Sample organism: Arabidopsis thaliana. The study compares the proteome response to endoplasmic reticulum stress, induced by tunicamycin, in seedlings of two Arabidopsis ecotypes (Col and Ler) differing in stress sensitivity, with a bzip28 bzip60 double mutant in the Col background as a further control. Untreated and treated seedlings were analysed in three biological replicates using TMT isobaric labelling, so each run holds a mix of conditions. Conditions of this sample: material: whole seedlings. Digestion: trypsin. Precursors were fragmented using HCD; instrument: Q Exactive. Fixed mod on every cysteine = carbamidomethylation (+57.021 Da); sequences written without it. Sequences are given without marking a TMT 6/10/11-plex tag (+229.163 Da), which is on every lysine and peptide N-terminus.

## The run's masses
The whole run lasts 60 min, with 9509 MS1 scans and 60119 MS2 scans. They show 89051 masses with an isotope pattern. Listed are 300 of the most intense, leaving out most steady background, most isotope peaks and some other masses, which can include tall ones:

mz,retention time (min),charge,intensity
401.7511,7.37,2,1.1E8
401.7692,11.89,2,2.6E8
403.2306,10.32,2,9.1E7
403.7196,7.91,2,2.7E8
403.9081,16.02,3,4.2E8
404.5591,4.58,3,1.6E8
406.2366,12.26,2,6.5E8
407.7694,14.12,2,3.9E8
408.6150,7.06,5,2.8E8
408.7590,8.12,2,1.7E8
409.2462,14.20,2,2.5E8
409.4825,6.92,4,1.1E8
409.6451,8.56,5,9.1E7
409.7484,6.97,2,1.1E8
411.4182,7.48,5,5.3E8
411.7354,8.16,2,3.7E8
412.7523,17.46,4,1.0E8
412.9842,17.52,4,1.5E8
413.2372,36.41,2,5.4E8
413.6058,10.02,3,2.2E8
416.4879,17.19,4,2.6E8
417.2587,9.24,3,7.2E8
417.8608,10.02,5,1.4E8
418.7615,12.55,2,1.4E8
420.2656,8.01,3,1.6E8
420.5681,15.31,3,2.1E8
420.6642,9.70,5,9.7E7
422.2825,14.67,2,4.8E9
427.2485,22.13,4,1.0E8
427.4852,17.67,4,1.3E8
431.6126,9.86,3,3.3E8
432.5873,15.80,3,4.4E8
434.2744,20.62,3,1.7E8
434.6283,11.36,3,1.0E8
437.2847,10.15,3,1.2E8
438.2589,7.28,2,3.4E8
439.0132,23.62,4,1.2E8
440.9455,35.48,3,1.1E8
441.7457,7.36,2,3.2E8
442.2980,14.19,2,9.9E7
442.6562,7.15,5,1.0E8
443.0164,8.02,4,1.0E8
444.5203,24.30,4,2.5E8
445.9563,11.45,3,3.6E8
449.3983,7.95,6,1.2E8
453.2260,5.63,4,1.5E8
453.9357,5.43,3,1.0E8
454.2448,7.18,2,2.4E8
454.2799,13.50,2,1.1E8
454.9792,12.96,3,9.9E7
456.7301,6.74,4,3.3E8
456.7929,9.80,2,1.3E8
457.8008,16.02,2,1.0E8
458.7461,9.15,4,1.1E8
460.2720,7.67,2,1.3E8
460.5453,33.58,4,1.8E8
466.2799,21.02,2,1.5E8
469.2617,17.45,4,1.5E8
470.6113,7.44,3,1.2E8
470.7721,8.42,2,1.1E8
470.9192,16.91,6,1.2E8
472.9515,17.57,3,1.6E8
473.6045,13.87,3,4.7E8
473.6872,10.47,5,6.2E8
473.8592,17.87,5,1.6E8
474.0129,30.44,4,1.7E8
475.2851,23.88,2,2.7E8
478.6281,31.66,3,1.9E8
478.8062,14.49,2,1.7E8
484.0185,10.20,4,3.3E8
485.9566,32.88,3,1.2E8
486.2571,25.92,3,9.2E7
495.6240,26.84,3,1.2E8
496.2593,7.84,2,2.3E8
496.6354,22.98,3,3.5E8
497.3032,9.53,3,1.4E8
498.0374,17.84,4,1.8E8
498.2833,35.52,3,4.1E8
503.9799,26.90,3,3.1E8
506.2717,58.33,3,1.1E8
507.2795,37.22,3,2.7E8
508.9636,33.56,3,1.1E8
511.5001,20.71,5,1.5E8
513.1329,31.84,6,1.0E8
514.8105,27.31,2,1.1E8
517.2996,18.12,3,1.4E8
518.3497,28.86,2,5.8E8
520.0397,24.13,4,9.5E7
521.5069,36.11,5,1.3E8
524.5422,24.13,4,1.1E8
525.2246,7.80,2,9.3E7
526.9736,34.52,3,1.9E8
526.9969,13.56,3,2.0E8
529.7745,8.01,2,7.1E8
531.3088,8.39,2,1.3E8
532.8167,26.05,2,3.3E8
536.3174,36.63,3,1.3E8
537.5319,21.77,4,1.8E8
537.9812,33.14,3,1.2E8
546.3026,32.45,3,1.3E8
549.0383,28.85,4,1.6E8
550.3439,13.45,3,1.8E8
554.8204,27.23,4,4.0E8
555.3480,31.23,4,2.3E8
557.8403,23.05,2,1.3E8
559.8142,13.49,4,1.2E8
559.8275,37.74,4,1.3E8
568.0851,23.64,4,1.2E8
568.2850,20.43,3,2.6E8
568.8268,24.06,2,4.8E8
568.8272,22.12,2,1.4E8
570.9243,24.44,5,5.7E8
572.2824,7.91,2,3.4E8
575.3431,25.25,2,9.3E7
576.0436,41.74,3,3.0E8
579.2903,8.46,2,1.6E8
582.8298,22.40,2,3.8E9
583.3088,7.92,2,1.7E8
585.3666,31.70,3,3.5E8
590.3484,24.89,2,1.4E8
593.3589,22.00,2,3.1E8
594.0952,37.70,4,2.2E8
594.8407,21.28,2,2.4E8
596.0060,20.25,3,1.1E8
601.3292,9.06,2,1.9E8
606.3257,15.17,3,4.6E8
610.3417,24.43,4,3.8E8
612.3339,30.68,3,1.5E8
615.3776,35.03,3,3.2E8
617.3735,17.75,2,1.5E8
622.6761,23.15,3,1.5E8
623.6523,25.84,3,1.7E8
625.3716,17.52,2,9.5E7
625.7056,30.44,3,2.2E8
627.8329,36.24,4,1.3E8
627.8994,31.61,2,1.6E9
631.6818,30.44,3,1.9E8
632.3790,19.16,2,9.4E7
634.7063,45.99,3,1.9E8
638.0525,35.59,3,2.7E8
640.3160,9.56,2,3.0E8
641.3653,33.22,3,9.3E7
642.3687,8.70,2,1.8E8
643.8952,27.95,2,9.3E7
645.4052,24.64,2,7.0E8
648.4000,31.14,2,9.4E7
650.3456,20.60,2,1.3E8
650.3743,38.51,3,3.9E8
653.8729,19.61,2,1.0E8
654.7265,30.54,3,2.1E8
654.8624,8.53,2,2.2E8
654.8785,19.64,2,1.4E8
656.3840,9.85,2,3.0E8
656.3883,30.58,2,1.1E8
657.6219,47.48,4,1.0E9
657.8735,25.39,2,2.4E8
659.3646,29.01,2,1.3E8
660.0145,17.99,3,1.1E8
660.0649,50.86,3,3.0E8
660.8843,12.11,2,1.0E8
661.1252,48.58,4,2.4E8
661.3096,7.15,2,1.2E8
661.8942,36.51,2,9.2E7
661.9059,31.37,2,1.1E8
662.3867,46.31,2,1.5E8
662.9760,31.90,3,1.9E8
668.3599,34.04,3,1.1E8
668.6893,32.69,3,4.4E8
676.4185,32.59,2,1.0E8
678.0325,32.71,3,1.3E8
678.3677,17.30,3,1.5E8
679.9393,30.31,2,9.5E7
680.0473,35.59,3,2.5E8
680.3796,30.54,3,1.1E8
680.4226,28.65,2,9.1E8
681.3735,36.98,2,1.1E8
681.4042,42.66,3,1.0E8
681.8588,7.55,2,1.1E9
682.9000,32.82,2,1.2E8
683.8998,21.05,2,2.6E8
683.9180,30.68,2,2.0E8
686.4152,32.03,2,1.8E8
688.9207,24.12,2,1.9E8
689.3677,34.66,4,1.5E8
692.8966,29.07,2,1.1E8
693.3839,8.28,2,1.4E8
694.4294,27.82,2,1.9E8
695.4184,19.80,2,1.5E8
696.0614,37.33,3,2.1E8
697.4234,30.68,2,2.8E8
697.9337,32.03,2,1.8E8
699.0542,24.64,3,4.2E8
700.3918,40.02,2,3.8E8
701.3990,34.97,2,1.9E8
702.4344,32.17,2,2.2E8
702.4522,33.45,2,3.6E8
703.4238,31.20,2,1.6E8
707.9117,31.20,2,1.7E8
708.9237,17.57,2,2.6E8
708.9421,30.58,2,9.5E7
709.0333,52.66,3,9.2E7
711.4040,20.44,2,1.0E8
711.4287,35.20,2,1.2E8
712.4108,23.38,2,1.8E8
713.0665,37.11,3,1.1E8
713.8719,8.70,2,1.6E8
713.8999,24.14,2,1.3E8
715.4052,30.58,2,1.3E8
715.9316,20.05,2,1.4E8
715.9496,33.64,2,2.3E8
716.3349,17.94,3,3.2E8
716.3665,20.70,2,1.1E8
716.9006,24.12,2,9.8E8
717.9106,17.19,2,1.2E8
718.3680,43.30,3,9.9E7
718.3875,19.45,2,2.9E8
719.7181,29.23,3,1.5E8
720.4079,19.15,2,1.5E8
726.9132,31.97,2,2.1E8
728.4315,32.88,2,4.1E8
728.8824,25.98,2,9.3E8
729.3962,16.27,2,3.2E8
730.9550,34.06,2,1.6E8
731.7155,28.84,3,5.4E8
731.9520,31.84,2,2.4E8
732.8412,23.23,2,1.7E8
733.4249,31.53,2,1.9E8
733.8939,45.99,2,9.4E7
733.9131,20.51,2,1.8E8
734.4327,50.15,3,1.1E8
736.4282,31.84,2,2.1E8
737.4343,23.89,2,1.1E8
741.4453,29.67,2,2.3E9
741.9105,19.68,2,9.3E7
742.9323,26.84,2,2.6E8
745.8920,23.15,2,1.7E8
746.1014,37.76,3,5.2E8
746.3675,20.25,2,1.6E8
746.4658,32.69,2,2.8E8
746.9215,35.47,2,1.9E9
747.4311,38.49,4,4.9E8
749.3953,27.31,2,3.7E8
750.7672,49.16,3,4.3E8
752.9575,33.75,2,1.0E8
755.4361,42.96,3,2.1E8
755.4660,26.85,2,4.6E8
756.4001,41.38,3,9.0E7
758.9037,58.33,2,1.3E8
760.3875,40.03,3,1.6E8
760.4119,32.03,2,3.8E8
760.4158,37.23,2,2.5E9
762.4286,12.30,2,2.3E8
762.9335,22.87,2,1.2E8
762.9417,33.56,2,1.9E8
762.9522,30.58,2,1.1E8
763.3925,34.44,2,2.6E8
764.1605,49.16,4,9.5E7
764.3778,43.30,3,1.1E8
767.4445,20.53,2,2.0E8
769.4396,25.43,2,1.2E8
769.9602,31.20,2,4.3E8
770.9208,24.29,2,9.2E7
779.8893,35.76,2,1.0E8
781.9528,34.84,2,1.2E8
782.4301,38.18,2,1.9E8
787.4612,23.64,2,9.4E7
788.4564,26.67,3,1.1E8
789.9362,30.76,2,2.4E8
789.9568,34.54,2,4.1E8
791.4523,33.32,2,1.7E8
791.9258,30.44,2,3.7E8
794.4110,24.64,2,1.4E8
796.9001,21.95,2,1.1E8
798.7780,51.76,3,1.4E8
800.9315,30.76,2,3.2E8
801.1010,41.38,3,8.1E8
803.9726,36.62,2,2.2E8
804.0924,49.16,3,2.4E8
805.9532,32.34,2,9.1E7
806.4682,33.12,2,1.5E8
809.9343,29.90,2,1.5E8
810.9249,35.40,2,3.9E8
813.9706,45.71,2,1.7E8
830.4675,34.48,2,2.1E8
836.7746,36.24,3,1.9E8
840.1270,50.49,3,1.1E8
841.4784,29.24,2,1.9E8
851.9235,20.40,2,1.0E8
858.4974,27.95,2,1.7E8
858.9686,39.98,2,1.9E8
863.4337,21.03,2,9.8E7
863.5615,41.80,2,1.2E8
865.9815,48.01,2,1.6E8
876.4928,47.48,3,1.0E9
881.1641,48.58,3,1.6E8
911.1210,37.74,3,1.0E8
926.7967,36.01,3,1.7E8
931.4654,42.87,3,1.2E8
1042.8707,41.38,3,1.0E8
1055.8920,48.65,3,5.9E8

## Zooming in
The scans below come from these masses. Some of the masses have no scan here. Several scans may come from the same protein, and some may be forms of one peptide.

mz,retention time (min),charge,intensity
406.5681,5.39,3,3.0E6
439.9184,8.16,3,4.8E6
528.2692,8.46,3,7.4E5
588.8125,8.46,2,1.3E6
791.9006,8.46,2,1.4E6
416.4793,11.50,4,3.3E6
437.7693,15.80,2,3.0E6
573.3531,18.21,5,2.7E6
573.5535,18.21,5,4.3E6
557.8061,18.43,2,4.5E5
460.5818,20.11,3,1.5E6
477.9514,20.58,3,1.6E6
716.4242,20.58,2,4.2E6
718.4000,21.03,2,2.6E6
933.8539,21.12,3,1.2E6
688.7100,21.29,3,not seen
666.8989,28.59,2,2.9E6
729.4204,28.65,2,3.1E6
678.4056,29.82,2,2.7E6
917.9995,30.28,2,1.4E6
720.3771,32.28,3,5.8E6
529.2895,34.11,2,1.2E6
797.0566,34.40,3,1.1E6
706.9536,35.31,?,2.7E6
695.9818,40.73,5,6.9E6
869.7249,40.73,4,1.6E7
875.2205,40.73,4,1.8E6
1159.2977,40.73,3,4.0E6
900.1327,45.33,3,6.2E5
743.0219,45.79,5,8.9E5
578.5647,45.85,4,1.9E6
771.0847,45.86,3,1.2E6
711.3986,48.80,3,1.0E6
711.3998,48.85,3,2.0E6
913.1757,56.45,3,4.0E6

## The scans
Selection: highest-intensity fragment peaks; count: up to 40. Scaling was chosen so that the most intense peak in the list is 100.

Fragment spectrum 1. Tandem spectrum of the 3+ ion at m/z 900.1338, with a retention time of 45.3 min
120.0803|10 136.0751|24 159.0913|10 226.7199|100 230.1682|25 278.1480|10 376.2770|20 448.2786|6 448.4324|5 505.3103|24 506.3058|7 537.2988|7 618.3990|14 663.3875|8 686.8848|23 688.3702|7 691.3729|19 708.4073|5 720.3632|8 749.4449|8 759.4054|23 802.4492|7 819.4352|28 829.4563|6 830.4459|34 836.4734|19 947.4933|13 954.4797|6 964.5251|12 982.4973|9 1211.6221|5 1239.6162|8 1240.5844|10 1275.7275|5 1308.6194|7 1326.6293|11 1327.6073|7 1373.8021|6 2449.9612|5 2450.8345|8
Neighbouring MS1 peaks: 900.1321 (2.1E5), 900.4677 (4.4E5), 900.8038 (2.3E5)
Best match: FAGWQYQESPPTIQSMLEK
Assignment confidence: 0.99
Peaks accounted for: y1 376.28 | y3 618.40 | y4 749.44 | y5 836.47 | y6 964.53 | y9 1275.73 | y10^2 686.88 | b2 448.28 | b3 505.31 | b4 691.37 | b5 819.44 | b6 982.50 | b8 1239.62 | b9 1326.63 | y6-NH3 947.49 | b9-H2O 1308.62 | a4 663.39 | int PPTIQ 537.30 | Imm-F 120.08 | Imm-Y 136.08 | Imm-W 159.09 | tag ion 230.17 | b3 iso1 506.31

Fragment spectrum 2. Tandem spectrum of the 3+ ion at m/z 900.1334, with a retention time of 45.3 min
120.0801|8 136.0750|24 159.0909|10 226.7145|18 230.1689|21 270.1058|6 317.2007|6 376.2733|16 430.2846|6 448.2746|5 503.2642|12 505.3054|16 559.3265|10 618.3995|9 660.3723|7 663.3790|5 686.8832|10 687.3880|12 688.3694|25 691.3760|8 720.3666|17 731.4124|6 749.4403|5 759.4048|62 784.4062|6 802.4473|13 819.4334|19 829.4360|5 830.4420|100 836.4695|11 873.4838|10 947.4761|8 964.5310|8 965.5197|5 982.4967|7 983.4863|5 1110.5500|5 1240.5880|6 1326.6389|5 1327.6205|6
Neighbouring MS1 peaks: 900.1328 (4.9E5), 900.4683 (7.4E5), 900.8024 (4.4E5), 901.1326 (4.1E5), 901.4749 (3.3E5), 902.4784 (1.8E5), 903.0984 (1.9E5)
Same precursor as scan 1 and at about the same time. The peaks in common include that scan's b6, b9, y1, y3, y4, y5, y6 and y10^2.
Best match: FAGWQYQESPPTIQSMLEK
Assignment confidence: 0.99
Peaks accounted for: y1 376.27 | y3 618.40 | y4 749.44 | y5 836.47 | y6 964.53 | y10^2 686.88 | b2 448.27 | b4 691.38 | b5 819.43 | b6 982.50 | b7 1110.55 | b9 1326.64 | a4 663.38 | Imm-F 120.08 | Imm-Y 136.08 | Imm-W 159.09 | tag ion 230.17 | y10^2 iso1 687.39 | y6 iso1 965.52 | b6 iso1 983.49 | b9 iso1 1327.62

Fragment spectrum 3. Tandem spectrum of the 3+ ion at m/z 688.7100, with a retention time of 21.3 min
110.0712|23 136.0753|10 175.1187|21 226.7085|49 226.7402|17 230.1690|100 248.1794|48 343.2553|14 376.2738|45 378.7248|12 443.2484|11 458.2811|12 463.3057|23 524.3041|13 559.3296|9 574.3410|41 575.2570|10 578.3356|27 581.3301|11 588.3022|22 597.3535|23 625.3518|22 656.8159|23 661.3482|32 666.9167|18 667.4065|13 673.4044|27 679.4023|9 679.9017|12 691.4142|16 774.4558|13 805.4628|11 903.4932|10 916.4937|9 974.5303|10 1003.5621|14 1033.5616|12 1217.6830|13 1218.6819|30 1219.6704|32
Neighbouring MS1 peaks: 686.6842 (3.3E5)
Best match: ASSVVTEASPTNLN[Deamidated]SK
Assignment confidence: 0.98
Peaks accounted for: y1 376.27 | y2 463.31 | y3 578.34 | y4 691.41 | y5 805.46 | y7 1003.56 | y9^2 581.33 | b4 574.34 | b5 673.40 | b6 774.46 | b7 903.49 | b8 974.53 | tag ion 230.17

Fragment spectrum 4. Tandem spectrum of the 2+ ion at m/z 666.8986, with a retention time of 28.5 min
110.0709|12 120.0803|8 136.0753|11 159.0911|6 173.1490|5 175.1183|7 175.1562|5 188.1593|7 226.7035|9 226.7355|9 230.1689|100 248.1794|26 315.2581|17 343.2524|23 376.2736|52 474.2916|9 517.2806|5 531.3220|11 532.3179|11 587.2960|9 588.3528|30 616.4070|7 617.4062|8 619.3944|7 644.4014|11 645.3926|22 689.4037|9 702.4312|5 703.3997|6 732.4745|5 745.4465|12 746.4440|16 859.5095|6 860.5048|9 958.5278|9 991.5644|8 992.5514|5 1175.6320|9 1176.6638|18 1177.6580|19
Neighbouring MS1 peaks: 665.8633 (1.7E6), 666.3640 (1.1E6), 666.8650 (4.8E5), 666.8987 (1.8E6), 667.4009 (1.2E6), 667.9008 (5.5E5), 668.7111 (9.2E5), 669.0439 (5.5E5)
Best match: LMGLTPDK
Assignment confidence: 0.99
Peaks accounted for: y1 376.27 | y3 588.35 | y4 689.40 | y6 859.51 | b1 343.25 | b2 474.29 | b3 531.32 | b4 644.40 | b5 745.45 | a1 315.26 | a4 616.41 | tag ion 230.17

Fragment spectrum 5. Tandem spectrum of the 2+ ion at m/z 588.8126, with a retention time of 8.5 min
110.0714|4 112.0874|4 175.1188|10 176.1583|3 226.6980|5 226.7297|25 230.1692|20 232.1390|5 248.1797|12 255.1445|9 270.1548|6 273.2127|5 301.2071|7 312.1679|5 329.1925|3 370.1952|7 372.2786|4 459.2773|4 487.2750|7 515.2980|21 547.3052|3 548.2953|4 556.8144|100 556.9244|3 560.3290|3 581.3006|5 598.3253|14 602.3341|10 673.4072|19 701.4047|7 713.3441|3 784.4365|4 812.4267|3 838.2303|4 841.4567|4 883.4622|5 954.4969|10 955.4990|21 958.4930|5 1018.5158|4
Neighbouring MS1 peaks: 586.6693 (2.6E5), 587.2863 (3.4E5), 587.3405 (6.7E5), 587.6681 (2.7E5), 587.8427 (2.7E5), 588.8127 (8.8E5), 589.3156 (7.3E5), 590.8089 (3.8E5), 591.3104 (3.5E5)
Best match: AVDSVM[Oxidation]GPR
Assignment confidence: 0.95
Peaks accounted for: y1 175.12 | y3 329.19 | b1 301.21 | b3 515.30 | b4 602.33 | b5 701.40 | y2-NH3 255.14 | y3-NH3 312.17 | y6-CH4SO 598.33 | y8-CH4SO 812.43 | b6-CH4SO 784.44 | b7-CH4SO 841.46 | a1 273.21 | a2 372.28 | a5 673.41 | prec-CH4SO^2 556.81 | Imm-R-NH3 112.09 | tag ion 230.17

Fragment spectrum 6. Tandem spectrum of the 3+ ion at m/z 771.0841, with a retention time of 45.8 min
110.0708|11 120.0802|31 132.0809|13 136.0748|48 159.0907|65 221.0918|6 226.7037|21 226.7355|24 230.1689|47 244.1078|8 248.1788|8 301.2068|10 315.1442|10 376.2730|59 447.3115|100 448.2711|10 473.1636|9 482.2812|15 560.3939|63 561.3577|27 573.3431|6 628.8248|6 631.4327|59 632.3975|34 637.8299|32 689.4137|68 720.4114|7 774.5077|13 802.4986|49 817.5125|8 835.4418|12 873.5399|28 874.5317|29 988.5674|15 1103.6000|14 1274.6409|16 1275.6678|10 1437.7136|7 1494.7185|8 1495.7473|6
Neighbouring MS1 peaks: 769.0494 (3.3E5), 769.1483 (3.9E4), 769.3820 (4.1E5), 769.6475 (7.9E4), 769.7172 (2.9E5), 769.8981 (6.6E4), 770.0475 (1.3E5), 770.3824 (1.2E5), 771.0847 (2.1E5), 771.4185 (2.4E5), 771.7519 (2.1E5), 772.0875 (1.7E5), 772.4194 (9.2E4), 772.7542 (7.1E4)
Best match: AFIAGIADDNGYGWAIAK
Assignment confidence: 0.99
Peaks accounted for: y1 376.27 | y2 447.31 | y3 560.39 | y4 631.43 | y5 817.51 | y6 874.53 | b1 301.21 | b2 448.27 | b3 561.36 | b4 632.40 | b5 689.41 | b6 802.50 | b7 873.54 | b8 988.57 | b9 1103.60 | b11 1274.64 | b12 1437.71 | b13 1494.72 | a6 774.51 | int GY 221.09 | int GW 244.11 | int GWA 315.14 | Imm-F 120.08 | Imm-Y 136.07 | Imm-W 159.09 | tag ion 230.17

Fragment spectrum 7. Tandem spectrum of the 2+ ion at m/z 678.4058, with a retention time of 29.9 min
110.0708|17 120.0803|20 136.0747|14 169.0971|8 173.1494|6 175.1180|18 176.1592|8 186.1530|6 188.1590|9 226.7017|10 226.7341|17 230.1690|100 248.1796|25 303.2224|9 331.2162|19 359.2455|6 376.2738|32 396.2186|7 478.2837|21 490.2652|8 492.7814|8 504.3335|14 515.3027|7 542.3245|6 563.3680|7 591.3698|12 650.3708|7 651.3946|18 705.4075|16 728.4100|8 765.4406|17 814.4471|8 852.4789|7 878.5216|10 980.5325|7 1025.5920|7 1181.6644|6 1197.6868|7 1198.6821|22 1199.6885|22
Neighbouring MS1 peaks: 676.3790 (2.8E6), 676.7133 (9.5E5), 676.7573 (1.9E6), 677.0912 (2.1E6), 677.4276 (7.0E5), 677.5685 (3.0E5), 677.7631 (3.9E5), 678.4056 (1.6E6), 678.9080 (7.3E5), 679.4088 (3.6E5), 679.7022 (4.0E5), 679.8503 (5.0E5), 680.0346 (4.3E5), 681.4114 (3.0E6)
Best match: TFINFQK
Assignment confidence: 0.99
Peaks accounted for: y1 376.27 | y2 504.33 | y3 651.39 | y4 765.44 | y5 878.52 | y6 1025.59 | b1 331.22 | b2 478.28 | b3 591.37 | b4 705.41 | b5 852.48 | b6 980.53 | y1-NH3 359.25 | a1 303.22 | a3 563.37 | Imm-F 120.08 | tag ion 230.17

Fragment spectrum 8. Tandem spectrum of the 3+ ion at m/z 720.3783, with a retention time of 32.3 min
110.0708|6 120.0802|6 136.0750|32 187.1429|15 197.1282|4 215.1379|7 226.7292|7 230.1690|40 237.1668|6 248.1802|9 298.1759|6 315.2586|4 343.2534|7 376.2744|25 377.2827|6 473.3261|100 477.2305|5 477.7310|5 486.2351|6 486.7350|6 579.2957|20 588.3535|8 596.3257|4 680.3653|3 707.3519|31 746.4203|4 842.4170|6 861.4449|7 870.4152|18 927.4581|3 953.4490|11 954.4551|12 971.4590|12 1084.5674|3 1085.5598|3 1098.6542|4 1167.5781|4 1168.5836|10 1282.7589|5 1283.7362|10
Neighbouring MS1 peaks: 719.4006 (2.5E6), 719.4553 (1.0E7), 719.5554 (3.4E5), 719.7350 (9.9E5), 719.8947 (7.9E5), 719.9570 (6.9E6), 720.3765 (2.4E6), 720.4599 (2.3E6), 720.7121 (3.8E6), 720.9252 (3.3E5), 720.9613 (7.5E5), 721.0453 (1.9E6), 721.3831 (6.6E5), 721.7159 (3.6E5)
Best match: FSDQYTLTIDSADPK
Assignment confidence: 0.99
Peaks accounted for: y1 376.27 | y2 473.33 | y2^2 237.17 | y3 588.35 | y5 746.42 | y6 861.44 | b3 579.30 | b4 707.35 | b5 870.42 | b6 971.46 | b6-H2O 953.45 | b8-H2O 1167.58 | a5 842.42 | int TL-CO 187.14 | int TL-H2O 197.13 | int TL 215.14 | Imm-F 120.08 | Imm-Y 136.08 | tag ion 230.17 | y1 iso1 377.28 | b6-H2O iso1 954.46

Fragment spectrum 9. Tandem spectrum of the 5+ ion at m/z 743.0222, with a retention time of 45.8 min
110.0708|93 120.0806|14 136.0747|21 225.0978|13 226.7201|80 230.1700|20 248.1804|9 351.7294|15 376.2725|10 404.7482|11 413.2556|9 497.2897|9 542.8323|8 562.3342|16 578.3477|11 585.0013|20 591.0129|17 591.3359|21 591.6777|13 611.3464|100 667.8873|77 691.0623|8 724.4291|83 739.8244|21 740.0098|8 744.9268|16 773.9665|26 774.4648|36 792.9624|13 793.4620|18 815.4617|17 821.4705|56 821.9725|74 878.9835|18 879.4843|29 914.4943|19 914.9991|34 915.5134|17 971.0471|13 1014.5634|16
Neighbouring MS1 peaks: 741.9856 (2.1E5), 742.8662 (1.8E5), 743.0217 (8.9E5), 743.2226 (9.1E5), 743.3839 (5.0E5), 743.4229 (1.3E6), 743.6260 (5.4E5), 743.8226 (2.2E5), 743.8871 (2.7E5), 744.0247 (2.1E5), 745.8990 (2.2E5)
Best match: KDFGSIDILVHSLAN[Deamidated]GPEVSKPLLETSR
Assignment confidence: 0.85
Peaks accounted for: y7 815.46 | y12^2 792.96 | y13^2 821.47 | y14^2 878.98 | y15^2 914.49 | y16^2 971.05 | y17^2 1014.56 | b2^2 351.73 | b5^2 497.29 | b7^2 611.35 | b8^2 667.89 | b9^2 724.43 | b10^2 773.97 | b12^3 591.01 | y8-NH3^2 578.35 | int HS 225.10 | Imm-H 110.07 | Imm-F 120.08 | tag ion 230.17 | b10^2 iso1 774.46 | y12^2 iso1 793.46 | y13^2 iso1 821.97 | y14^2 iso1 879.48 | y15^2 iso1 915.00 | y15^2 iso2 915.51

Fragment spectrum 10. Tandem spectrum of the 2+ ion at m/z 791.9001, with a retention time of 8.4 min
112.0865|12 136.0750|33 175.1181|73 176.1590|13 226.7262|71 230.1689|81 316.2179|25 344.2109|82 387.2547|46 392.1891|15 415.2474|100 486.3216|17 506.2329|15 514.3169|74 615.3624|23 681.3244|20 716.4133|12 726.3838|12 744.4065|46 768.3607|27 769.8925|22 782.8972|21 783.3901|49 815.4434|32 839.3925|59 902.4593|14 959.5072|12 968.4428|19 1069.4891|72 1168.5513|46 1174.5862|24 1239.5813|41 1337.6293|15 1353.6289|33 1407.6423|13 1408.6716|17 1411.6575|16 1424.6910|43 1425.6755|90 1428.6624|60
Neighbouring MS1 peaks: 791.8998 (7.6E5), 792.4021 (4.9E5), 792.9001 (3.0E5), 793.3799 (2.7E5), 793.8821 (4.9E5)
Best match: NAVTEASGTGGYAR
Assignment confidence: 0.99
Peaks accounted for: y1 175.12 | y7 681.32 | y8 768.36 | y9 839.39 | y10 968.44 | y11 1069.49 | y12 1168.55 | y13 1239.58 | b1 344.21 | b2 415.25 | b3 514.32 | b4 615.36 | b5 744.41 | b6 815.44 | b7 902.46 | b8 959.51 | b11 1174.59 | b12 1337.63 | b13 1408.67 | y3-NH3 392.19 | y5-NH3 506.23 | b5-H2O 726.38 | a1 316.22 | a2 387.25 | a3 486.32 | a5 716.41 | prec-H2O^2 782.90 | prec-NH3^2 783.39 | Imm-R-NH3 112.09 | Imm-Y 136.08 | tag ion 230.17

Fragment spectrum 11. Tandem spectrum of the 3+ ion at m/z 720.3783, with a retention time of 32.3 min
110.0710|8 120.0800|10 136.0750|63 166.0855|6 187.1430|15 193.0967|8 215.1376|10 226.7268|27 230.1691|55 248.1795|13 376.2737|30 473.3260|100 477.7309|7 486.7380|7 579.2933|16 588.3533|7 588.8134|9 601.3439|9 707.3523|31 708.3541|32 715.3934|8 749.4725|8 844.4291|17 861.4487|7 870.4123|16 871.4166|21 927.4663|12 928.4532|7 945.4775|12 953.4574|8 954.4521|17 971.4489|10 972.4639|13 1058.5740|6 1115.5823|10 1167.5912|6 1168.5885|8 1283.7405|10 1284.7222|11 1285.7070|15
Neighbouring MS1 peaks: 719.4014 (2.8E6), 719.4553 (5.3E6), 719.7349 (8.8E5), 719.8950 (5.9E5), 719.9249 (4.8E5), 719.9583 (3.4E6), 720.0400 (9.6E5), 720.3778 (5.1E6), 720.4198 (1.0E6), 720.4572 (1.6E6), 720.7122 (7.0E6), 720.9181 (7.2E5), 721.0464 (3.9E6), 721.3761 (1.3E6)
Same precursor as scan 8 and at about the same time. Recurring here: that scan's b3, b4, b5, y1, y2, y3 and y6.
Best match: FSDQYTLTIDSADPK
Assignment confidence: 0.99
Peaks accounted for: y1 376.27 | y2 473.33 | y3 588.35 | y6 861.45 | b3 579.29 | b4 707.35 | b5 870.41 | y6-NH3 844.43 | b6-H2O 953.46 | b8-H2O 1167.59 | int TL-CO 187.14 | int TL 215.14 | Imm-F 120.08 | Imm-Y 136.08 | tag ion 230.17 | b8-H2O iso1 1168.59

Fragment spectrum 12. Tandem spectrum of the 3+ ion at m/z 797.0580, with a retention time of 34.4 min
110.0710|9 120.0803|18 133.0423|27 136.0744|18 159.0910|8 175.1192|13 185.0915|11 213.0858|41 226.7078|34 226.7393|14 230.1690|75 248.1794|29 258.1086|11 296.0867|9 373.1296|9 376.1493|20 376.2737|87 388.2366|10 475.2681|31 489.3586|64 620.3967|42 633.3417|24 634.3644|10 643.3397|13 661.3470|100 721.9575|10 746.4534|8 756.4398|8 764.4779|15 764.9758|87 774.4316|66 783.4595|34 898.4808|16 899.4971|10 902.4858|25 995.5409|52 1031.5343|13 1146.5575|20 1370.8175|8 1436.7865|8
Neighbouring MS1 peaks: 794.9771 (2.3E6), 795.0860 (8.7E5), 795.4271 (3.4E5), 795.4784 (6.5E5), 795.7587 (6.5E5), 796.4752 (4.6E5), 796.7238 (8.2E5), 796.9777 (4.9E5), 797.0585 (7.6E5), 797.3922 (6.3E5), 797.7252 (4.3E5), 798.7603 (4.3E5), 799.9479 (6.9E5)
Best match: ASSWIQEDSCPDYMLK isolated at M+1
Assignment confidence: 0.99
Peaks accounted for: y1 376.27 | y2 489.36 | y3 620.40 | y4 783.46 | y5 898.48 | y6 995.54 | b2 388.24 | b3 475.27 | b4 661.35 | b5 774.43 | b6 902.49 | b7 1031.53 | b8 1146.56 | b4-H2O 643.34 | int PD-CO 185.09 | int PD 213.09 | int QE 258.11 | int QED 373.13 | int PDY 376.15 | Imm-C(cam) 133.04 | Imm-Y 136.07 | Imm-W 159.09 | tag ion 230.17 | y5 iso1 899.50

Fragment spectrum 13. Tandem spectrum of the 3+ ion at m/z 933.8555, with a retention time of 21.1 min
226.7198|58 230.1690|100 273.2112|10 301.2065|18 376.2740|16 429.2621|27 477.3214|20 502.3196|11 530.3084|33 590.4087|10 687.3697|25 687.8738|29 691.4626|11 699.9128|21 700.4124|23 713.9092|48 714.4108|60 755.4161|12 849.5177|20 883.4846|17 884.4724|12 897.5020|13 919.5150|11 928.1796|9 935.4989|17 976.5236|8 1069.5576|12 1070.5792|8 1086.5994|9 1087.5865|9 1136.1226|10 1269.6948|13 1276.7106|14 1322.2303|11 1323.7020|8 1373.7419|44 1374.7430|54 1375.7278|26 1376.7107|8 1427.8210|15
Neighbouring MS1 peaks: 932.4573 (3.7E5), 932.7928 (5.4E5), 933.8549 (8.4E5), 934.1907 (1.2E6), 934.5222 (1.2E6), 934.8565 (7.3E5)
Best match: AQTPQQWKPPSQDSATLTK
Assignment confidence: 0.99
Peaks accounted for: y1 376.27 | y2 477.32 | y3 590.41 | y4 691.46 | y6 849.52 | y10 1276.71 | y11 1373.74 | y11^2 687.37 | b1 301.21 | b2 429.26 | b3 530.31 | b5 755.42 | b6 883.48 | b7 1069.56 | b8^2 713.91 | a1 273.21 | a3 502.32 | prec-NH3^3 928.18 | int PQQWK 897.50 | tag ion 230.17 | y11^2 iso1 687.87 | b8^2 iso1 714.41 | y11 iso1 1374.74 | y11 iso2 1375.73 | y11 iso3 1376.71

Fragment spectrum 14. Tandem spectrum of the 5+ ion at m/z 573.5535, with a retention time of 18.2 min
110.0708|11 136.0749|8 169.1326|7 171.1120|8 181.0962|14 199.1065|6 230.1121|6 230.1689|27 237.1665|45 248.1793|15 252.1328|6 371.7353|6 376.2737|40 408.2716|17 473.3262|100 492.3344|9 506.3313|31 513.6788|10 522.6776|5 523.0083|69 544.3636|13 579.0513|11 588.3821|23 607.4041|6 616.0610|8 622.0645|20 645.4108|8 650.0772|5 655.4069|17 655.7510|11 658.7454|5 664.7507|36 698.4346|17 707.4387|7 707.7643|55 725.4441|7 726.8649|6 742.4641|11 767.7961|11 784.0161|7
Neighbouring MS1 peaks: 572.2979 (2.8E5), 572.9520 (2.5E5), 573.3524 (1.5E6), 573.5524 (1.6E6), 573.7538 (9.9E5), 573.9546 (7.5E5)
Best match: EVKPVPTKPVTQEPTAPK isolated at M+1
Assignment confidence: 0.99
Peaks accounted for: y1 376.27 | y2 473.33 | y2^2 237.17 | y3 544.36 | y4 645.41 | y5 742.46 | y5^2 371.74 | b3^2 408.27 | b5^2 506.33 | b8^2 784.02 | b8^3 523.01 | b10^3 588.38 | b11^3 622.06 | b12^3 664.75 | b13^3 707.76 | int PT-CO 171.11 | int PT-H2O 181.10 | int PT 199.11 | int TQ 230.11 | tag ion 230.17

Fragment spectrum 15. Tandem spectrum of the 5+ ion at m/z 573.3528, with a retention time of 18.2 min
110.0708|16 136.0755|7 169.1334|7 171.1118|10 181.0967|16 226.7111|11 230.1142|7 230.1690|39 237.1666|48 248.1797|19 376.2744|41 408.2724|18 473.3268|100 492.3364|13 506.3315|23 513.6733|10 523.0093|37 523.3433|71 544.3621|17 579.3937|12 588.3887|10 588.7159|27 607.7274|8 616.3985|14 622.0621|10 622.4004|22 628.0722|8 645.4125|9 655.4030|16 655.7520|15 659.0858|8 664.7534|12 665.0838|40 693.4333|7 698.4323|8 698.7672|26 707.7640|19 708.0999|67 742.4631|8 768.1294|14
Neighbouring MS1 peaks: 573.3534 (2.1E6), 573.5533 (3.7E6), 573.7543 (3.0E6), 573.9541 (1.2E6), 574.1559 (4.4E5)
Best match: EVKPVPTKPVTQEPTAPK
Assignment confidence: 0.99
Peaks accounted for: y1 376.27 | y2 473.33 | y2^2 237.17 | y3 544.36 | y4 645.41 | y5 742.46 | b3^2 408.27 | b5^2 506.33 | b8^3 523.01 | b10^3 588.39 | b11^3 622.06 | b12^3 664.75 | b13^3 707.76 | int TQ 230.11 | tag ion 230.17 | b11^3 iso1 622.40

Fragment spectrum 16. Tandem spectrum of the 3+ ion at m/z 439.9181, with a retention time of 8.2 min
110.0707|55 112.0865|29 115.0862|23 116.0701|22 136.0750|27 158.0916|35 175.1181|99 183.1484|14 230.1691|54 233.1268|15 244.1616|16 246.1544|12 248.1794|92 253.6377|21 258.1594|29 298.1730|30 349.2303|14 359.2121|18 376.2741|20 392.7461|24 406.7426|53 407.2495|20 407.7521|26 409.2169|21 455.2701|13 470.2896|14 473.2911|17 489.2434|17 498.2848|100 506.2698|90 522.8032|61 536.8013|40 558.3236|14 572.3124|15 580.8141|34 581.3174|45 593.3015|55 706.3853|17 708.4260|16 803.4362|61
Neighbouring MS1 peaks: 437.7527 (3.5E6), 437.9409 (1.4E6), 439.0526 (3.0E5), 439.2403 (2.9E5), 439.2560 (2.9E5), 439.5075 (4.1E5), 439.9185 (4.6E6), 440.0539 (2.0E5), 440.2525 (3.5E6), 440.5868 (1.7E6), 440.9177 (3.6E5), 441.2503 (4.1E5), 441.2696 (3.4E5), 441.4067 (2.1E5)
Best match: ERPLSPYAR
Assignment confidence: 0.99
Peaks accounted for: y1 175.12 | y2 246.15 | y3 409.22 | y4 506.27 | y4^2 253.64 | y5 593.30 | y6 706.39 | y7 803.44 | b1 359.21 | b2^2 258.16 | b5^2 406.74 | b6^2 455.27 | b7^2 536.80 | y1-NH3 158.09 | y4-NH3 489.24 | b2-NH3 498.28 | b3-NH3^2 298.17 | b4-NH3 708.43 | Imm-R-NH3 112.09 | Imm-Y 136.08 | tag ion 230.17 | b5^2 iso1 407.25

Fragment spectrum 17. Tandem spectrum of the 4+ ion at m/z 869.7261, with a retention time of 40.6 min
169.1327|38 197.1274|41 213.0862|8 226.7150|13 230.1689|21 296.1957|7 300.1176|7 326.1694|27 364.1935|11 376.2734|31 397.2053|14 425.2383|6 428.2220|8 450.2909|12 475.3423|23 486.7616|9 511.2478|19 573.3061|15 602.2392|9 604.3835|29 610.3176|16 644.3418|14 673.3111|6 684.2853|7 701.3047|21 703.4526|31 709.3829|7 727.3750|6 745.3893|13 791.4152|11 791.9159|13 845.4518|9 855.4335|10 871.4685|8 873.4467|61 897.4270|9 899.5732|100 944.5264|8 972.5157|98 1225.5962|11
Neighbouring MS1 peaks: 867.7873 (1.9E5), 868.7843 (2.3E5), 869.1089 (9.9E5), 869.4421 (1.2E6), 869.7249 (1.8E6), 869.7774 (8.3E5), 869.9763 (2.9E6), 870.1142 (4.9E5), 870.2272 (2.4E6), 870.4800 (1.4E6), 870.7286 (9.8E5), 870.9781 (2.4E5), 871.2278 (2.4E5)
Best match: EVDATQVPVEANVVPVPDSTSNVPVVEVK
Assignment confidence: 0.90
Peaks accounted for: y1 376.27 | y2 475.34 | y3 604.38 | y4 703.45 | y6 899.57 | y6^2 450.29 | b3 573.31 | b4 644.34 | b5 745.39 | b6 873.45 | b7 972.52 | b5-H2O 727.38 | b6-H2O 855.43 | a6 845.45 | a7 944.53 | int VP-CO 169.13 | int VP 197.13 | int PD 213.09 | int VPV 296.20 | int PDS 300.12 | int PVE 326.17 | int PVEA 397.21 | int VPVE 425.24 | int PVEAN 511.25 | int PDSTSN 602.24 | int PVEANV 610.32 | tag ion 230.17

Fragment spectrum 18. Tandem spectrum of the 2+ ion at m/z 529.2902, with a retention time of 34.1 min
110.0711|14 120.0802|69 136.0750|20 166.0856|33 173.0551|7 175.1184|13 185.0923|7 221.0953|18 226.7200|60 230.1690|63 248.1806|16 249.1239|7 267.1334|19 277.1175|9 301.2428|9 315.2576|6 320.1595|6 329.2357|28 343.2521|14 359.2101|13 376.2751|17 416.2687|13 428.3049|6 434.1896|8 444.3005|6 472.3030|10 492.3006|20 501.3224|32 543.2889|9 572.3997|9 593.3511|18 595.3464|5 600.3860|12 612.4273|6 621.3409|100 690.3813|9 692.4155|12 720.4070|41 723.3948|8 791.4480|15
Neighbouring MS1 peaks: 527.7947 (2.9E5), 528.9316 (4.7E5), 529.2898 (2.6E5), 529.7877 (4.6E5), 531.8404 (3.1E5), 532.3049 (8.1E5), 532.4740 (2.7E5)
Best match: VYEVATF
Assignment confidence: 0.99
Peaks accounted for: y1 166.09 | y2 267.13 | b1 329.24 | b2 492.30 | b3 621.34 | b4 720.41 | b5 791.45 | y2-H2O 249.12 | y3-H2O 320.16 | a1 301.24 | a3 593.35 | a4 692.42 | Imm-F 120.08 | Imm-Y 136.08 | tag ion 230.17

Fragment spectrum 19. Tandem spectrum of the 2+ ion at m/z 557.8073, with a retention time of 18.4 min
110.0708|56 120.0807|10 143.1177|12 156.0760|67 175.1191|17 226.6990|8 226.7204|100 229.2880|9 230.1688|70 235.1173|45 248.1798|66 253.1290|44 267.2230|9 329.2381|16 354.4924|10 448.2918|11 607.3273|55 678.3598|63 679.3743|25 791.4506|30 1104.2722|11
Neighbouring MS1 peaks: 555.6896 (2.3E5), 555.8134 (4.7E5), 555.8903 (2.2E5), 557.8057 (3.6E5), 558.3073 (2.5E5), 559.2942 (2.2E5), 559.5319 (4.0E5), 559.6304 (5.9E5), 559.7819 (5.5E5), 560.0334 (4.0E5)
Best match: VYDAIAPH
Assignment confidence: 0.99
Peaks accounted for: y1 156.08 | y2 253.13 | b1 329.24 | b3 607.33 | b4 678.36 | b5 791.45 | y2-H2O 235.12 | Imm-H 110.07 | tag ion 230.17 | b4 iso1 679.37

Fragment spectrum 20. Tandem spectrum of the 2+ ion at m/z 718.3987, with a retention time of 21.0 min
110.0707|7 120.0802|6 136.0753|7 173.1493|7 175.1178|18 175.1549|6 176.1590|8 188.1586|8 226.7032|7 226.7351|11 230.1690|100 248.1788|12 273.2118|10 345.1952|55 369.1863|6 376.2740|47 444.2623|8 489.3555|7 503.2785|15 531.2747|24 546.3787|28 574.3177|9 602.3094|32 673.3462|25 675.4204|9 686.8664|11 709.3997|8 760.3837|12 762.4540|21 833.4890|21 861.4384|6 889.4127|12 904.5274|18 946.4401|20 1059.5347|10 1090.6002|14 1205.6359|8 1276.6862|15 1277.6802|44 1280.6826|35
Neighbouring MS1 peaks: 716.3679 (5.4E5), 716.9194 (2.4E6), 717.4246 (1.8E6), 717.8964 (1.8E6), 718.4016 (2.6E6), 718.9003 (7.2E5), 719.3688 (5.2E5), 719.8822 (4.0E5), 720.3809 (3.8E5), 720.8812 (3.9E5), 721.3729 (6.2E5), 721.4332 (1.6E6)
Best match: DWAASEGIK isolated at M+1
Assignment confidence: 0.99
Peaks accounted for: y1 376.27 | y2 489.36 | y3 546.38 | y4 675.42 | y5 762.45 | y6 833.49 | y7 904.53 | y8 1090.60 | b1 345.20 | b2 531.27 | b3 602.31 | b4 673.35 | b5 760.38 | b6 889.41 | b7 946.44 | b8 1059.53 | a2 503.28 | a3 574.32 | a6 861.44 | tag ion 230.17

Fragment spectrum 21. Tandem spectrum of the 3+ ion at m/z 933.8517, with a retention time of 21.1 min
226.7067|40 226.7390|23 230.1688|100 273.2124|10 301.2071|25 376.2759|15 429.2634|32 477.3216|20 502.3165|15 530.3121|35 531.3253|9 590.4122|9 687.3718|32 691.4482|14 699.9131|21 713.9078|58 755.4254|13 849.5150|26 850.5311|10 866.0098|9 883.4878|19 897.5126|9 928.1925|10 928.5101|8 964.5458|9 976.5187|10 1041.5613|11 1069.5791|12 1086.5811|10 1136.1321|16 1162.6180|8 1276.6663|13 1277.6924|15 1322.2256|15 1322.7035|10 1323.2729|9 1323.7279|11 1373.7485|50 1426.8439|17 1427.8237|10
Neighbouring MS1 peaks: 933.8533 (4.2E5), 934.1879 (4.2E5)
The same precursor as scan 13 and at about the same time. Shared peaks include that scan's b8^2, y1, y2, y3, y4, y6, y11 and y11^2.
Best match: AQTPQQWKPPSQDSATLTK
Assignment confidence: 0.99
Peaks accounted for: y1 376.28 | y2 477.32 | y3 590.41 | y4 691.45 | y6 849.52 | y7 964.55 | y10 1276.67 | y11 1373.75 | y11^2 687.37 | y12^2 866.01 | b1 301.21 | b2 429.26 | b3 530.31 | b5 755.43 | b6 883.49 | b7 1069.58 | b8 1426.84 | b8^2 713.91 | y2-H2O^2 230.17 | y9-NH3 1162.62 | a1 273.21 | a3 502.32 | a7 1041.56 | prec-NH3^3 928.19 | int PQQWK 897.51 | y6 iso1 850.53 | b8 iso1 1427.82

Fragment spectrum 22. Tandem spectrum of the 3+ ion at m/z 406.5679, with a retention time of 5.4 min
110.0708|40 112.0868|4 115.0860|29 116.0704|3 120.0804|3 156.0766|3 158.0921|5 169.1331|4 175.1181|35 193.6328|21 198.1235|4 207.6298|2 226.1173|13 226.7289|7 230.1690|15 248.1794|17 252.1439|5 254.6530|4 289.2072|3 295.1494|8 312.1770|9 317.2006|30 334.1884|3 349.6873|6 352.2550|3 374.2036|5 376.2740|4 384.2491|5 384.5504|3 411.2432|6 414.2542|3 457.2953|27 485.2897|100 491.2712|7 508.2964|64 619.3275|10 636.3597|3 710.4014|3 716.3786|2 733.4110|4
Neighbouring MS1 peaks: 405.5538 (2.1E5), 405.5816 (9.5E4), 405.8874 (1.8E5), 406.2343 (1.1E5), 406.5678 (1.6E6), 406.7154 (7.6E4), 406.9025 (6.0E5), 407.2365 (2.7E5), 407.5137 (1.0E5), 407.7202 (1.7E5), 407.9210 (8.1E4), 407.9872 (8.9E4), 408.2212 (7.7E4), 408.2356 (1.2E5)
Best match: SPAPQPVHR
Assignment confidence: 0.99
Peaks accounted for: y1 175.12 | y2 312.18 | y3 411.24 | y4 508.30 | y4^2 254.65 | y5 636.36 | y6 733.41 | b1 317.20 | b2 414.25 | b3 485.29 | b5 710.40 | y1-NH3 158.09 | y2-NH3 295.15 | y4-NH3 491.27 | y5-NH3 619.33 | y6-NH3 716.38 | a1 289.21 | a3 457.30 | int PQ-CO 198.12 | int PQ 226.12 | int PVH 334.19 | Imm-H 110.07 | Imm-R-NH3 112.09 | tag ion 230.17

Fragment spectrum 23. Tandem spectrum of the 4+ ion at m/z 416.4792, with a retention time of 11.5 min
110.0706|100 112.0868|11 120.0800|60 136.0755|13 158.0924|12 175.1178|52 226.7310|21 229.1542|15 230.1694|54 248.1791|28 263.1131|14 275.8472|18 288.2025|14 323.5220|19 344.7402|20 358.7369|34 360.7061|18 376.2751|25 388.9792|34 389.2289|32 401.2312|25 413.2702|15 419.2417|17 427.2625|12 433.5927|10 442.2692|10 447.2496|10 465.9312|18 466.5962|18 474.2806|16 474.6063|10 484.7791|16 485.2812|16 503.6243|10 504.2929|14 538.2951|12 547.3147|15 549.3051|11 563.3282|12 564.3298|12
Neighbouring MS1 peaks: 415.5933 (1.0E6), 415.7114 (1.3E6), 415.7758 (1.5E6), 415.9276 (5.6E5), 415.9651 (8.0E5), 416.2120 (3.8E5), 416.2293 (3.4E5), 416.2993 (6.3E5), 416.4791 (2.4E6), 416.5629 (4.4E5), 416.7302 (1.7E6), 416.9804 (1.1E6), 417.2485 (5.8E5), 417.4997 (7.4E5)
Best match: EKHDEFMLR
Assignment confidence: 0.90
Peaks accounted for: y1 175.12 | y2 288.20 | y3 419.24 | b2^2 358.74 | b3^2 427.26 | b4^2 484.78 | b4^3 323.52 | b5^2 549.31 | y1-NH3 158.09 | y3-H2O 401.23 | Imm-H 110.07 | Imm-R-NH3 112.09 | Imm-F 120.08 | tag ion 230.17 | b4^2 iso1 485.28

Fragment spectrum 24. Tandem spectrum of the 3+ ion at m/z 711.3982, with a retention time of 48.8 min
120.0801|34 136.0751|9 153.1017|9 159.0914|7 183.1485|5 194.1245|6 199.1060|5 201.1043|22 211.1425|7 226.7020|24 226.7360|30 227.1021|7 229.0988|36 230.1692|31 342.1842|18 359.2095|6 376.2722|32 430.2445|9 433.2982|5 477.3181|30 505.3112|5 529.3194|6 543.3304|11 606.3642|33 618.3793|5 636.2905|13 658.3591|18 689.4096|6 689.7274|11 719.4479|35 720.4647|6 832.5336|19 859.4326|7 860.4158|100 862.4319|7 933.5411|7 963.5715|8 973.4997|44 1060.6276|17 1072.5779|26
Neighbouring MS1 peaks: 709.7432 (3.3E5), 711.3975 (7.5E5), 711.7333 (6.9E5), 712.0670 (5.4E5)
Best match: EALDSDIVPMILETK
Assignment confidence: 0.99
Peaks accounted for: y1 376.27 | y2 477.32 | y3 606.36 | y4 719.45 | y5 832.53 | y6 963.57 | y7 1060.63 | b1 359.21 | b2 430.24 | b3 543.33 | b4 658.36 | b6 860.42 | b7 973.50 | b8 1072.58 | int PM-CO 201.10 | int PM 229.10 | int PMI 342.18 | tag ion 230.17

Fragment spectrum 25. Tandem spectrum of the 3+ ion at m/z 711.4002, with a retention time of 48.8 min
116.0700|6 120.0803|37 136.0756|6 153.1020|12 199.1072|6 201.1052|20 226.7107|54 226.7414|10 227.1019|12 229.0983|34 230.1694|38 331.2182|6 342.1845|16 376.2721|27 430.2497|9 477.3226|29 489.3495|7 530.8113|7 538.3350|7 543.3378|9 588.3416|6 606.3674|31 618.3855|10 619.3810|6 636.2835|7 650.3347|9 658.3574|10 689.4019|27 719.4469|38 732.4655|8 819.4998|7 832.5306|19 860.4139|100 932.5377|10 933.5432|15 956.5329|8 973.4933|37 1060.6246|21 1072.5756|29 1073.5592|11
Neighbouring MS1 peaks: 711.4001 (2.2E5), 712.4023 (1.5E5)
Same precursor as scan 24 and at about the same time. The peaks in common include that scan's b7, b8, y1, y2, y3, y4, y5 and y7.
Best match: EALDSDIVPMILETK
Assignment confidence: 0.99
Peaks accounted for: y1 376.27 | y2 477.32 | y3 606.37 | y4 719.45 | y5 832.53 | y7 1060.62 | y7^2 530.81 | b2 430.25 | b3 543.34 | b4 658.36 | b6 860.41 | b7 973.49 | b8 1072.58 | y3-H2O 588.34 | a1 331.22 | int PM-CO 201.11 | int PM 229.10 | int PMI 342.18 | tag ion 230.17

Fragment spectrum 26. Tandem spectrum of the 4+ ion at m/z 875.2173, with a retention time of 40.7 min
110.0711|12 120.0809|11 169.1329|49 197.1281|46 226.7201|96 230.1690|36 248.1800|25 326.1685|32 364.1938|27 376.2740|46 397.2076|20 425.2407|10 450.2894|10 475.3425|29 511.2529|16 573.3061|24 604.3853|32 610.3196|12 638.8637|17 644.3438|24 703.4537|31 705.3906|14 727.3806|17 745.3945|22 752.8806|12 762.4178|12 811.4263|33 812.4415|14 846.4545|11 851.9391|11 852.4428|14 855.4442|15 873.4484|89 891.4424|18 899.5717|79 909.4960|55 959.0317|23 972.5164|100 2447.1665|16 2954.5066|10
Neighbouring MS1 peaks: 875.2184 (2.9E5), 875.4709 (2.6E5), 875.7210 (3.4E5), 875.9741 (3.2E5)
Best match: EVDATQVPVEANVVPVPDSTSNVPVVEVK, carrying a sodium ion in place of a proton (+21.982 Da) at an undetermined site
Assignment confidence: 0.40
Peaks accounted for: y1 376.27 | y2 475.34 | y3 604.39 | y4 703.45 | y6 899.57 | y6^2 450.29 | y13^2 811.43 | y15^2 909.50 | y16^2 959.03 | b3 573.31 | b4 644.34 | b5 745.39 | b6 873.45 | b7 972.52 | b5-H2O 727.38 | b6-H2O 855.44 | int VP-CO 169.13 | int VP 197.13 | int PVE 326.17 | int PVEA 397.21 | int VPVE 425.24 | int PVEAN 511.25 | int PVEANV 610.32 | tag ion 230.17

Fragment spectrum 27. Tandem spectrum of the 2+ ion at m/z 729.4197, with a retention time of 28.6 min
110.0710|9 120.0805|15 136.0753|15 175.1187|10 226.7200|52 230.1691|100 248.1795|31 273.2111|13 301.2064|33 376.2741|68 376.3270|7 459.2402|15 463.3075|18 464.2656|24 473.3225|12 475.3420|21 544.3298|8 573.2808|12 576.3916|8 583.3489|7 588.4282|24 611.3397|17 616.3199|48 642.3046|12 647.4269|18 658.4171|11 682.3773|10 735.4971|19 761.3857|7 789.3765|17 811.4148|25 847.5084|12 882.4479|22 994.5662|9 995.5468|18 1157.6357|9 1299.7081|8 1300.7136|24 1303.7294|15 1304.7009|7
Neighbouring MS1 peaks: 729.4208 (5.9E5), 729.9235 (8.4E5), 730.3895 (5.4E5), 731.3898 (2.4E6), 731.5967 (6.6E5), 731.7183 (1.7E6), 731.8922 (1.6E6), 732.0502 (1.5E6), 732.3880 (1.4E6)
Best match: AYFAEAISK
Assignment confidence: 0.99
Peaks accounted for: y1 376.27 | y2 463.31 | y3 576.39 | y4 647.43 | y6 847.51 | y7 994.57 | y8 1157.64 | b1 301.21 | b2 464.27 | b3 611.34 | b4 682.38 | b5 811.41 | b6 882.45 | b7 995.55 | a1 273.21 | a3 583.35 | Imm-F 120.08 | Imm-Y 136.08 | tag ion 230.17

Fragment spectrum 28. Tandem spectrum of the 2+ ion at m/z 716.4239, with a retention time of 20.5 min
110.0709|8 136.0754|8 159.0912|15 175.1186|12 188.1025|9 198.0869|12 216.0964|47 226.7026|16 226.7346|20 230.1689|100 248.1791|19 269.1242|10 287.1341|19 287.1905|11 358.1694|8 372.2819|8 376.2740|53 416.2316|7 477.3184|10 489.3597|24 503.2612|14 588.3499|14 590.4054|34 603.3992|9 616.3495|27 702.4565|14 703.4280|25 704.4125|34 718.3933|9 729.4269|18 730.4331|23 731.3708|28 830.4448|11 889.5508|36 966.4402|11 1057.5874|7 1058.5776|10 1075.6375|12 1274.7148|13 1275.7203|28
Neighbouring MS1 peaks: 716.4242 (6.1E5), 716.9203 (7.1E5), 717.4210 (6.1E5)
Best match: GESIIPETK
Assignment confidence: 0.99
Peaks accounted for: y1 376.27 | y2 477.32 | y4 703.43 | b1 287.19 | b2 416.23 | b3 503.26 | b4 616.35 | b5 729.43 | y3-H2O 588.35 | tag ion 230.17

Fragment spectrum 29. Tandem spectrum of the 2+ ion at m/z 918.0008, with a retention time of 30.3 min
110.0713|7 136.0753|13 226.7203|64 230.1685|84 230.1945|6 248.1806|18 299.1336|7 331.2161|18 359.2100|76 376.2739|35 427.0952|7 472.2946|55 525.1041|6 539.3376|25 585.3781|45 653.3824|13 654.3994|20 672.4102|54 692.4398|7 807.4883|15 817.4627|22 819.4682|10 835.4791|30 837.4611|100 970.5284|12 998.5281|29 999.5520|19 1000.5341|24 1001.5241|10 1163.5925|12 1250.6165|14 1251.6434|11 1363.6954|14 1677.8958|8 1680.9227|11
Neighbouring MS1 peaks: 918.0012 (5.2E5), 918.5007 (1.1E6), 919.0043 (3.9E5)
Best match: EILSYYPSNYK
Assignment confidence: 0.99
Peaks accounted for: y1 376.27 | y2 539.34 | y3 653.38 | y5 837.46 | y6 1000.53 | y7 1163.59 | y8 1250.62 | y9 1363.70 | b1 359.21 | b2 472.29 | b3 585.38 | b4 672.41 | b5 835.48 | b6 998.53 | b4-H2O 654.40 | b5-H2O 817.46 | a1 331.22 | a5 807.49 | a6 970.53 | int PSN 299.13 | Imm-Y 136.08 | tag ion 230.17 | y6 iso1 1001.52

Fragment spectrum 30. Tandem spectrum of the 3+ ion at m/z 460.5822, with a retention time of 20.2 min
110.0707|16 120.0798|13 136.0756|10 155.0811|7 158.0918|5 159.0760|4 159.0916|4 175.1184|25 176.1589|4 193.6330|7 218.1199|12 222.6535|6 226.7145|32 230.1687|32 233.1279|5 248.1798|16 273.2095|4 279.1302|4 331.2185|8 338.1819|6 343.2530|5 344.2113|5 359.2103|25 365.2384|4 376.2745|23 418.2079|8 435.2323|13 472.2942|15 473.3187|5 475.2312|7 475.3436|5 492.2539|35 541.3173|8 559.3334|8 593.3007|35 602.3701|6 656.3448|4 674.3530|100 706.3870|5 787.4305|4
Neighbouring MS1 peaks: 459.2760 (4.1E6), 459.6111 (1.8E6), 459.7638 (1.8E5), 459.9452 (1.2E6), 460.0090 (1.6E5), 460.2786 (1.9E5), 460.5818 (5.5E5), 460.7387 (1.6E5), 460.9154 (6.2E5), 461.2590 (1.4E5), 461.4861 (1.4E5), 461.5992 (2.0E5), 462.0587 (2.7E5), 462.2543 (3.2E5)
Best match: EISDITGPYR
Assignment confidence: 0.99
Peaks accounted for: y1 175.12 | y2 338.18 | y3 435.23 | y3^2 218.12 | y4 492.25 | y5 593.30 | y6 706.39 | b1 359.21 | b2 472.29 | b4 674.35 | b5 787.43 | y1-NH3 158.09 | y3-NH3 418.21 | y4-NH3 475.23 | b3-H2O 541.32 | b4-H2O 656.34 | a1 331.22 | int GP 155.08 | int TG 159.08 | Imm-Y 136.08 | tag ion 230.17

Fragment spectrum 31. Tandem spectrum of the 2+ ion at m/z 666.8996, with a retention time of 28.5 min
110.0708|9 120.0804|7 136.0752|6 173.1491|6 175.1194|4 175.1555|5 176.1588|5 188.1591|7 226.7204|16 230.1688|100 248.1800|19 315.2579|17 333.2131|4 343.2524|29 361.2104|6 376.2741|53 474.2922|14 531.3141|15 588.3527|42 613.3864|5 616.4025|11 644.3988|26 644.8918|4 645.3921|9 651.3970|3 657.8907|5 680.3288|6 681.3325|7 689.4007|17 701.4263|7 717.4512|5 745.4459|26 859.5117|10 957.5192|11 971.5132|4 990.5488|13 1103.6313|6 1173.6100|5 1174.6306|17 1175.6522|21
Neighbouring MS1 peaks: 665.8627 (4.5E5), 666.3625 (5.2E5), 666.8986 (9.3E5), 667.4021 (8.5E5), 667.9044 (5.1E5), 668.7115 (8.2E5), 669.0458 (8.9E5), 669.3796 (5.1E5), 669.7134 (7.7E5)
The same precursor as scan 4 and at about the same time. The peaks in common include scan 4's b2, b3, b4, b5, y1, y3, y4 and y6.
Best match: LMGLTPDK
Assignment confidence: 0.99
Peaks accounted for: y1 376.27 | y3 588.35 | y4 689.40 | y6 859.51 | y7 990.55 | b1 343.25 | b2 474.29 | b3 531.31 | b4 644.40 | b5 745.45 | b7 957.52 | a1 315.26 | a4 616.40 | a5 717.45 | prec-H2O^2 657.89 | tag ion 230.17 | b4 iso1 645.39

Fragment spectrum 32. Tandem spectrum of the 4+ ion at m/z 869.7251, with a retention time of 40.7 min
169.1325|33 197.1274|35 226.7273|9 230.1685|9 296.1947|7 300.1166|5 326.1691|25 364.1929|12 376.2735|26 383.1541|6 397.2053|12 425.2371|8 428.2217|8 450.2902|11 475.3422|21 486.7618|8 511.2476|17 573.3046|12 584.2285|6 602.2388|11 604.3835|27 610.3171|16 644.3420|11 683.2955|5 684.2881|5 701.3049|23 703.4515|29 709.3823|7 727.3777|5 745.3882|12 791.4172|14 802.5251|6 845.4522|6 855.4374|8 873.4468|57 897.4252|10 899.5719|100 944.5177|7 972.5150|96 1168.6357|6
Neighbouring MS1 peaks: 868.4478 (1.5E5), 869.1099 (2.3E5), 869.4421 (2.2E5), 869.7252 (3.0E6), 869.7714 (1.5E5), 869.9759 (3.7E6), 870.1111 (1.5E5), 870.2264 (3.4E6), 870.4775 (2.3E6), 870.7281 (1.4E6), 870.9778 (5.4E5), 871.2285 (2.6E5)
Same precursor as scan 17 and at about the same time. Shared peaks include that scan's b6, b7, y1, y2, y3, y4, y6 and y6^2.
Best match: EVDATQVPVEANVVPVPDSTSNVPVVEVK
Assignment confidence: 0.90
Peaks accounted for: y1 376.27 | y2 475.34 | y3 604.38 | y4 703.45 | y5 802.53 | y6 899.57 | y6^2 450.29 | b3 573.30 | b4 644.34 | b5 745.39 | b6 873.45 | b7 972.52 | b9 1168.64 | b5-H2O 727.38 | b6-H2O 855.44 | a6 845.45 | a7 944.52 | int VP-CO 169.13 | int VP 197.13 | int VPV 296.19 | int PDS 300.12 | int PVE 326.17 | int PVEA 397.21 | int VPVE 425.24 | int PVEAN 511.25 | int PDSTSN 602.24 | int PVEANV 610.32 | tag ion 230.17

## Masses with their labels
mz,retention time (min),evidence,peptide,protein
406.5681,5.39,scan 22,SPAPQPVHR,hypothetical protein (A0A178UEN0)
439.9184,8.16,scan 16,ERPLSPYAR,TIC62
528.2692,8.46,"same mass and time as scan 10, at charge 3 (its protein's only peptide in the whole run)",NAVTEASGTGGYAR,CRK2 (rests on one peptide)
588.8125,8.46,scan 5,AVDSVM[Oxidation]GPR,hypothetical protein (A0A178UEN0)
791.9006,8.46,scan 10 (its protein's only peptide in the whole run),NAVTEASGTGGYAR,CRK2 (rests on one peptide)
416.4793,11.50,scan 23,EKHDEFMLR,Cullin-1 (A0A7G2EVP4)
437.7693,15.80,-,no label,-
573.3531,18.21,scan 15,EVKPVPTKPVTQEPTAPK,TIC62
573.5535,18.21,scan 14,EVKPVPTKPVTQEPTAPK isolated at M+1,TIC62
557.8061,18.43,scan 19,VYDAIAPH,TRM9
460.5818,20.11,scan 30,EISDITGPYR,TIC62
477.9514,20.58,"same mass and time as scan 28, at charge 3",GESIIPETK,TRM9
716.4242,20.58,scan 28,GESIIPETK,TRM9
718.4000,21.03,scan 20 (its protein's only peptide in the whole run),DWAASEGIK isolated at M+1,LACS7 (rests on one peptide)
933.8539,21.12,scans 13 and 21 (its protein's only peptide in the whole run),AQTPQQWKPPSQDSATLTK,BOLA2 (rests on one peptide)
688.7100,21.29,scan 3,ASSVVTEASPTNLN[Deamidated]SK,TIC62
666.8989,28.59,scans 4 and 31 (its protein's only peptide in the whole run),LMGLTPDK,Proteasome assembly chaperone 2 (A0A5S9XDH9) (rests on one peptide)
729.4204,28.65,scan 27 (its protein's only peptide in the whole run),AYFAEAISK,LACS7 (rests on one peptide)
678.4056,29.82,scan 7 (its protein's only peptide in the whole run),TFINFQK,Large ribosomal subunit protein uL10c (A0A384KKH5) (rests on one peptide)
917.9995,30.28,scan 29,EILSYYPSNYK,Cullin-1 (A0A7G2EVP4)
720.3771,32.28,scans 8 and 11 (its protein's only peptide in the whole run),FSDQYTLTIDSADPK,At2g39960 (rests on one peptide)
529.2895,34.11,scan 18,VYEVATF,Cullin-1 (A0A7G2EVP4)
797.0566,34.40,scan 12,ASSWIQEDSCPDYMLK isolated at M+1,Cullin-1 (A0A7G2EVP4)
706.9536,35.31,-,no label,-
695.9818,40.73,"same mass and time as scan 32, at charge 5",EVDATQVPVEANVVPVPDSTSNVPVVEVK,TIC62
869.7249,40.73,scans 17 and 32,EVDATQVPVEANVVPVPDSTSNVPVVEVK,TIC62
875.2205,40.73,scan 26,EVDATQVPVEANVVPVPDSTSNVPVVEVK + a sodium ion in place of a proton (+21.982 Da) (site open) (only a guess),"TIC62, if the peptide is right"
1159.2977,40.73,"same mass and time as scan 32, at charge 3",EVDATQVPVEANVVPVPDSTSNVPVVEVK,TIC62
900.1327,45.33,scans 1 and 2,FAGWQYQESPPTIQSMLEK,tRNA pseudouridine synthase (A0A178VBU5)
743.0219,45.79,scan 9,KDFGSIDILVHSLAN[Deamidated]GPEVSKPLLETSR,MOD1
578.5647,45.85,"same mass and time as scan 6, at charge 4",AFIAGIADDNGYGWAIAK,MOD1
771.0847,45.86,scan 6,AFIAGIADDNGYGWAIAK,MOD1
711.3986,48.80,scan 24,EALDSDIVPMILETK,tRNA pseudouridine synthase (A0A178VBU5)
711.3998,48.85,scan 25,EALDSDIVPMILETK,tRNA pseudouridine synthase (A0A178VBU5)
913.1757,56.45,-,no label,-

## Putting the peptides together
- Scans 1, 2, 24 and 25: 2 peptides of tRNA pseudouridine synthase (AXX17_At3g06820, A0A178VBU5). These scans cover residues 54-72 and 254-268 of its 323 residues.
- Scans 3, 14, 15, 16, 17, 30 and 32: 5 peptides of Protein TIC 62, chloroplastic (TIC62, Q8H0U5). These scans cover residues 64-79, 176-185, 344-361, 407-435 and 442-450 of its 641 residues. Scan 26 may belong here too.
- Scans 5 and 22: 2 peptides of hypothetical protein (At5g64400, A0A178UEN0). These scans cover residues 21-29 and 69-77 of its 144 residues.
- Scans 6 and 9: 2 peptides of Enoyl-[acyl-carrier-protein] reductase [NADH], chloroplastic (MOD1, Q9SLA8). These scans cover residues 97-114 and 201-228 of its 390 residues.
- Scans 12, 18, 23 and 29: 4 peptides of Cullin-1 (AT9943_LOCUS14653, A0A7G2EVP4). These scans cover residues 84-92, 208-223, 811-821 and 859-865 of its 1007 residues.
- Scans 19 and 28: 2 peptides of tRNA (carboxymethyluridine(34)-5-O)-methyltransferase (TRM9, Q94A09). These scans cover residues 79-86 and 287-295 of its 404 residues.
- Scans 20 and 27: 2 peptides of Long chain acyl-CoA synthetase 7, peroxisomal (LACS7, Q8LKS5). These scans cover residues 603-611 and 677-685 of its 700 residues.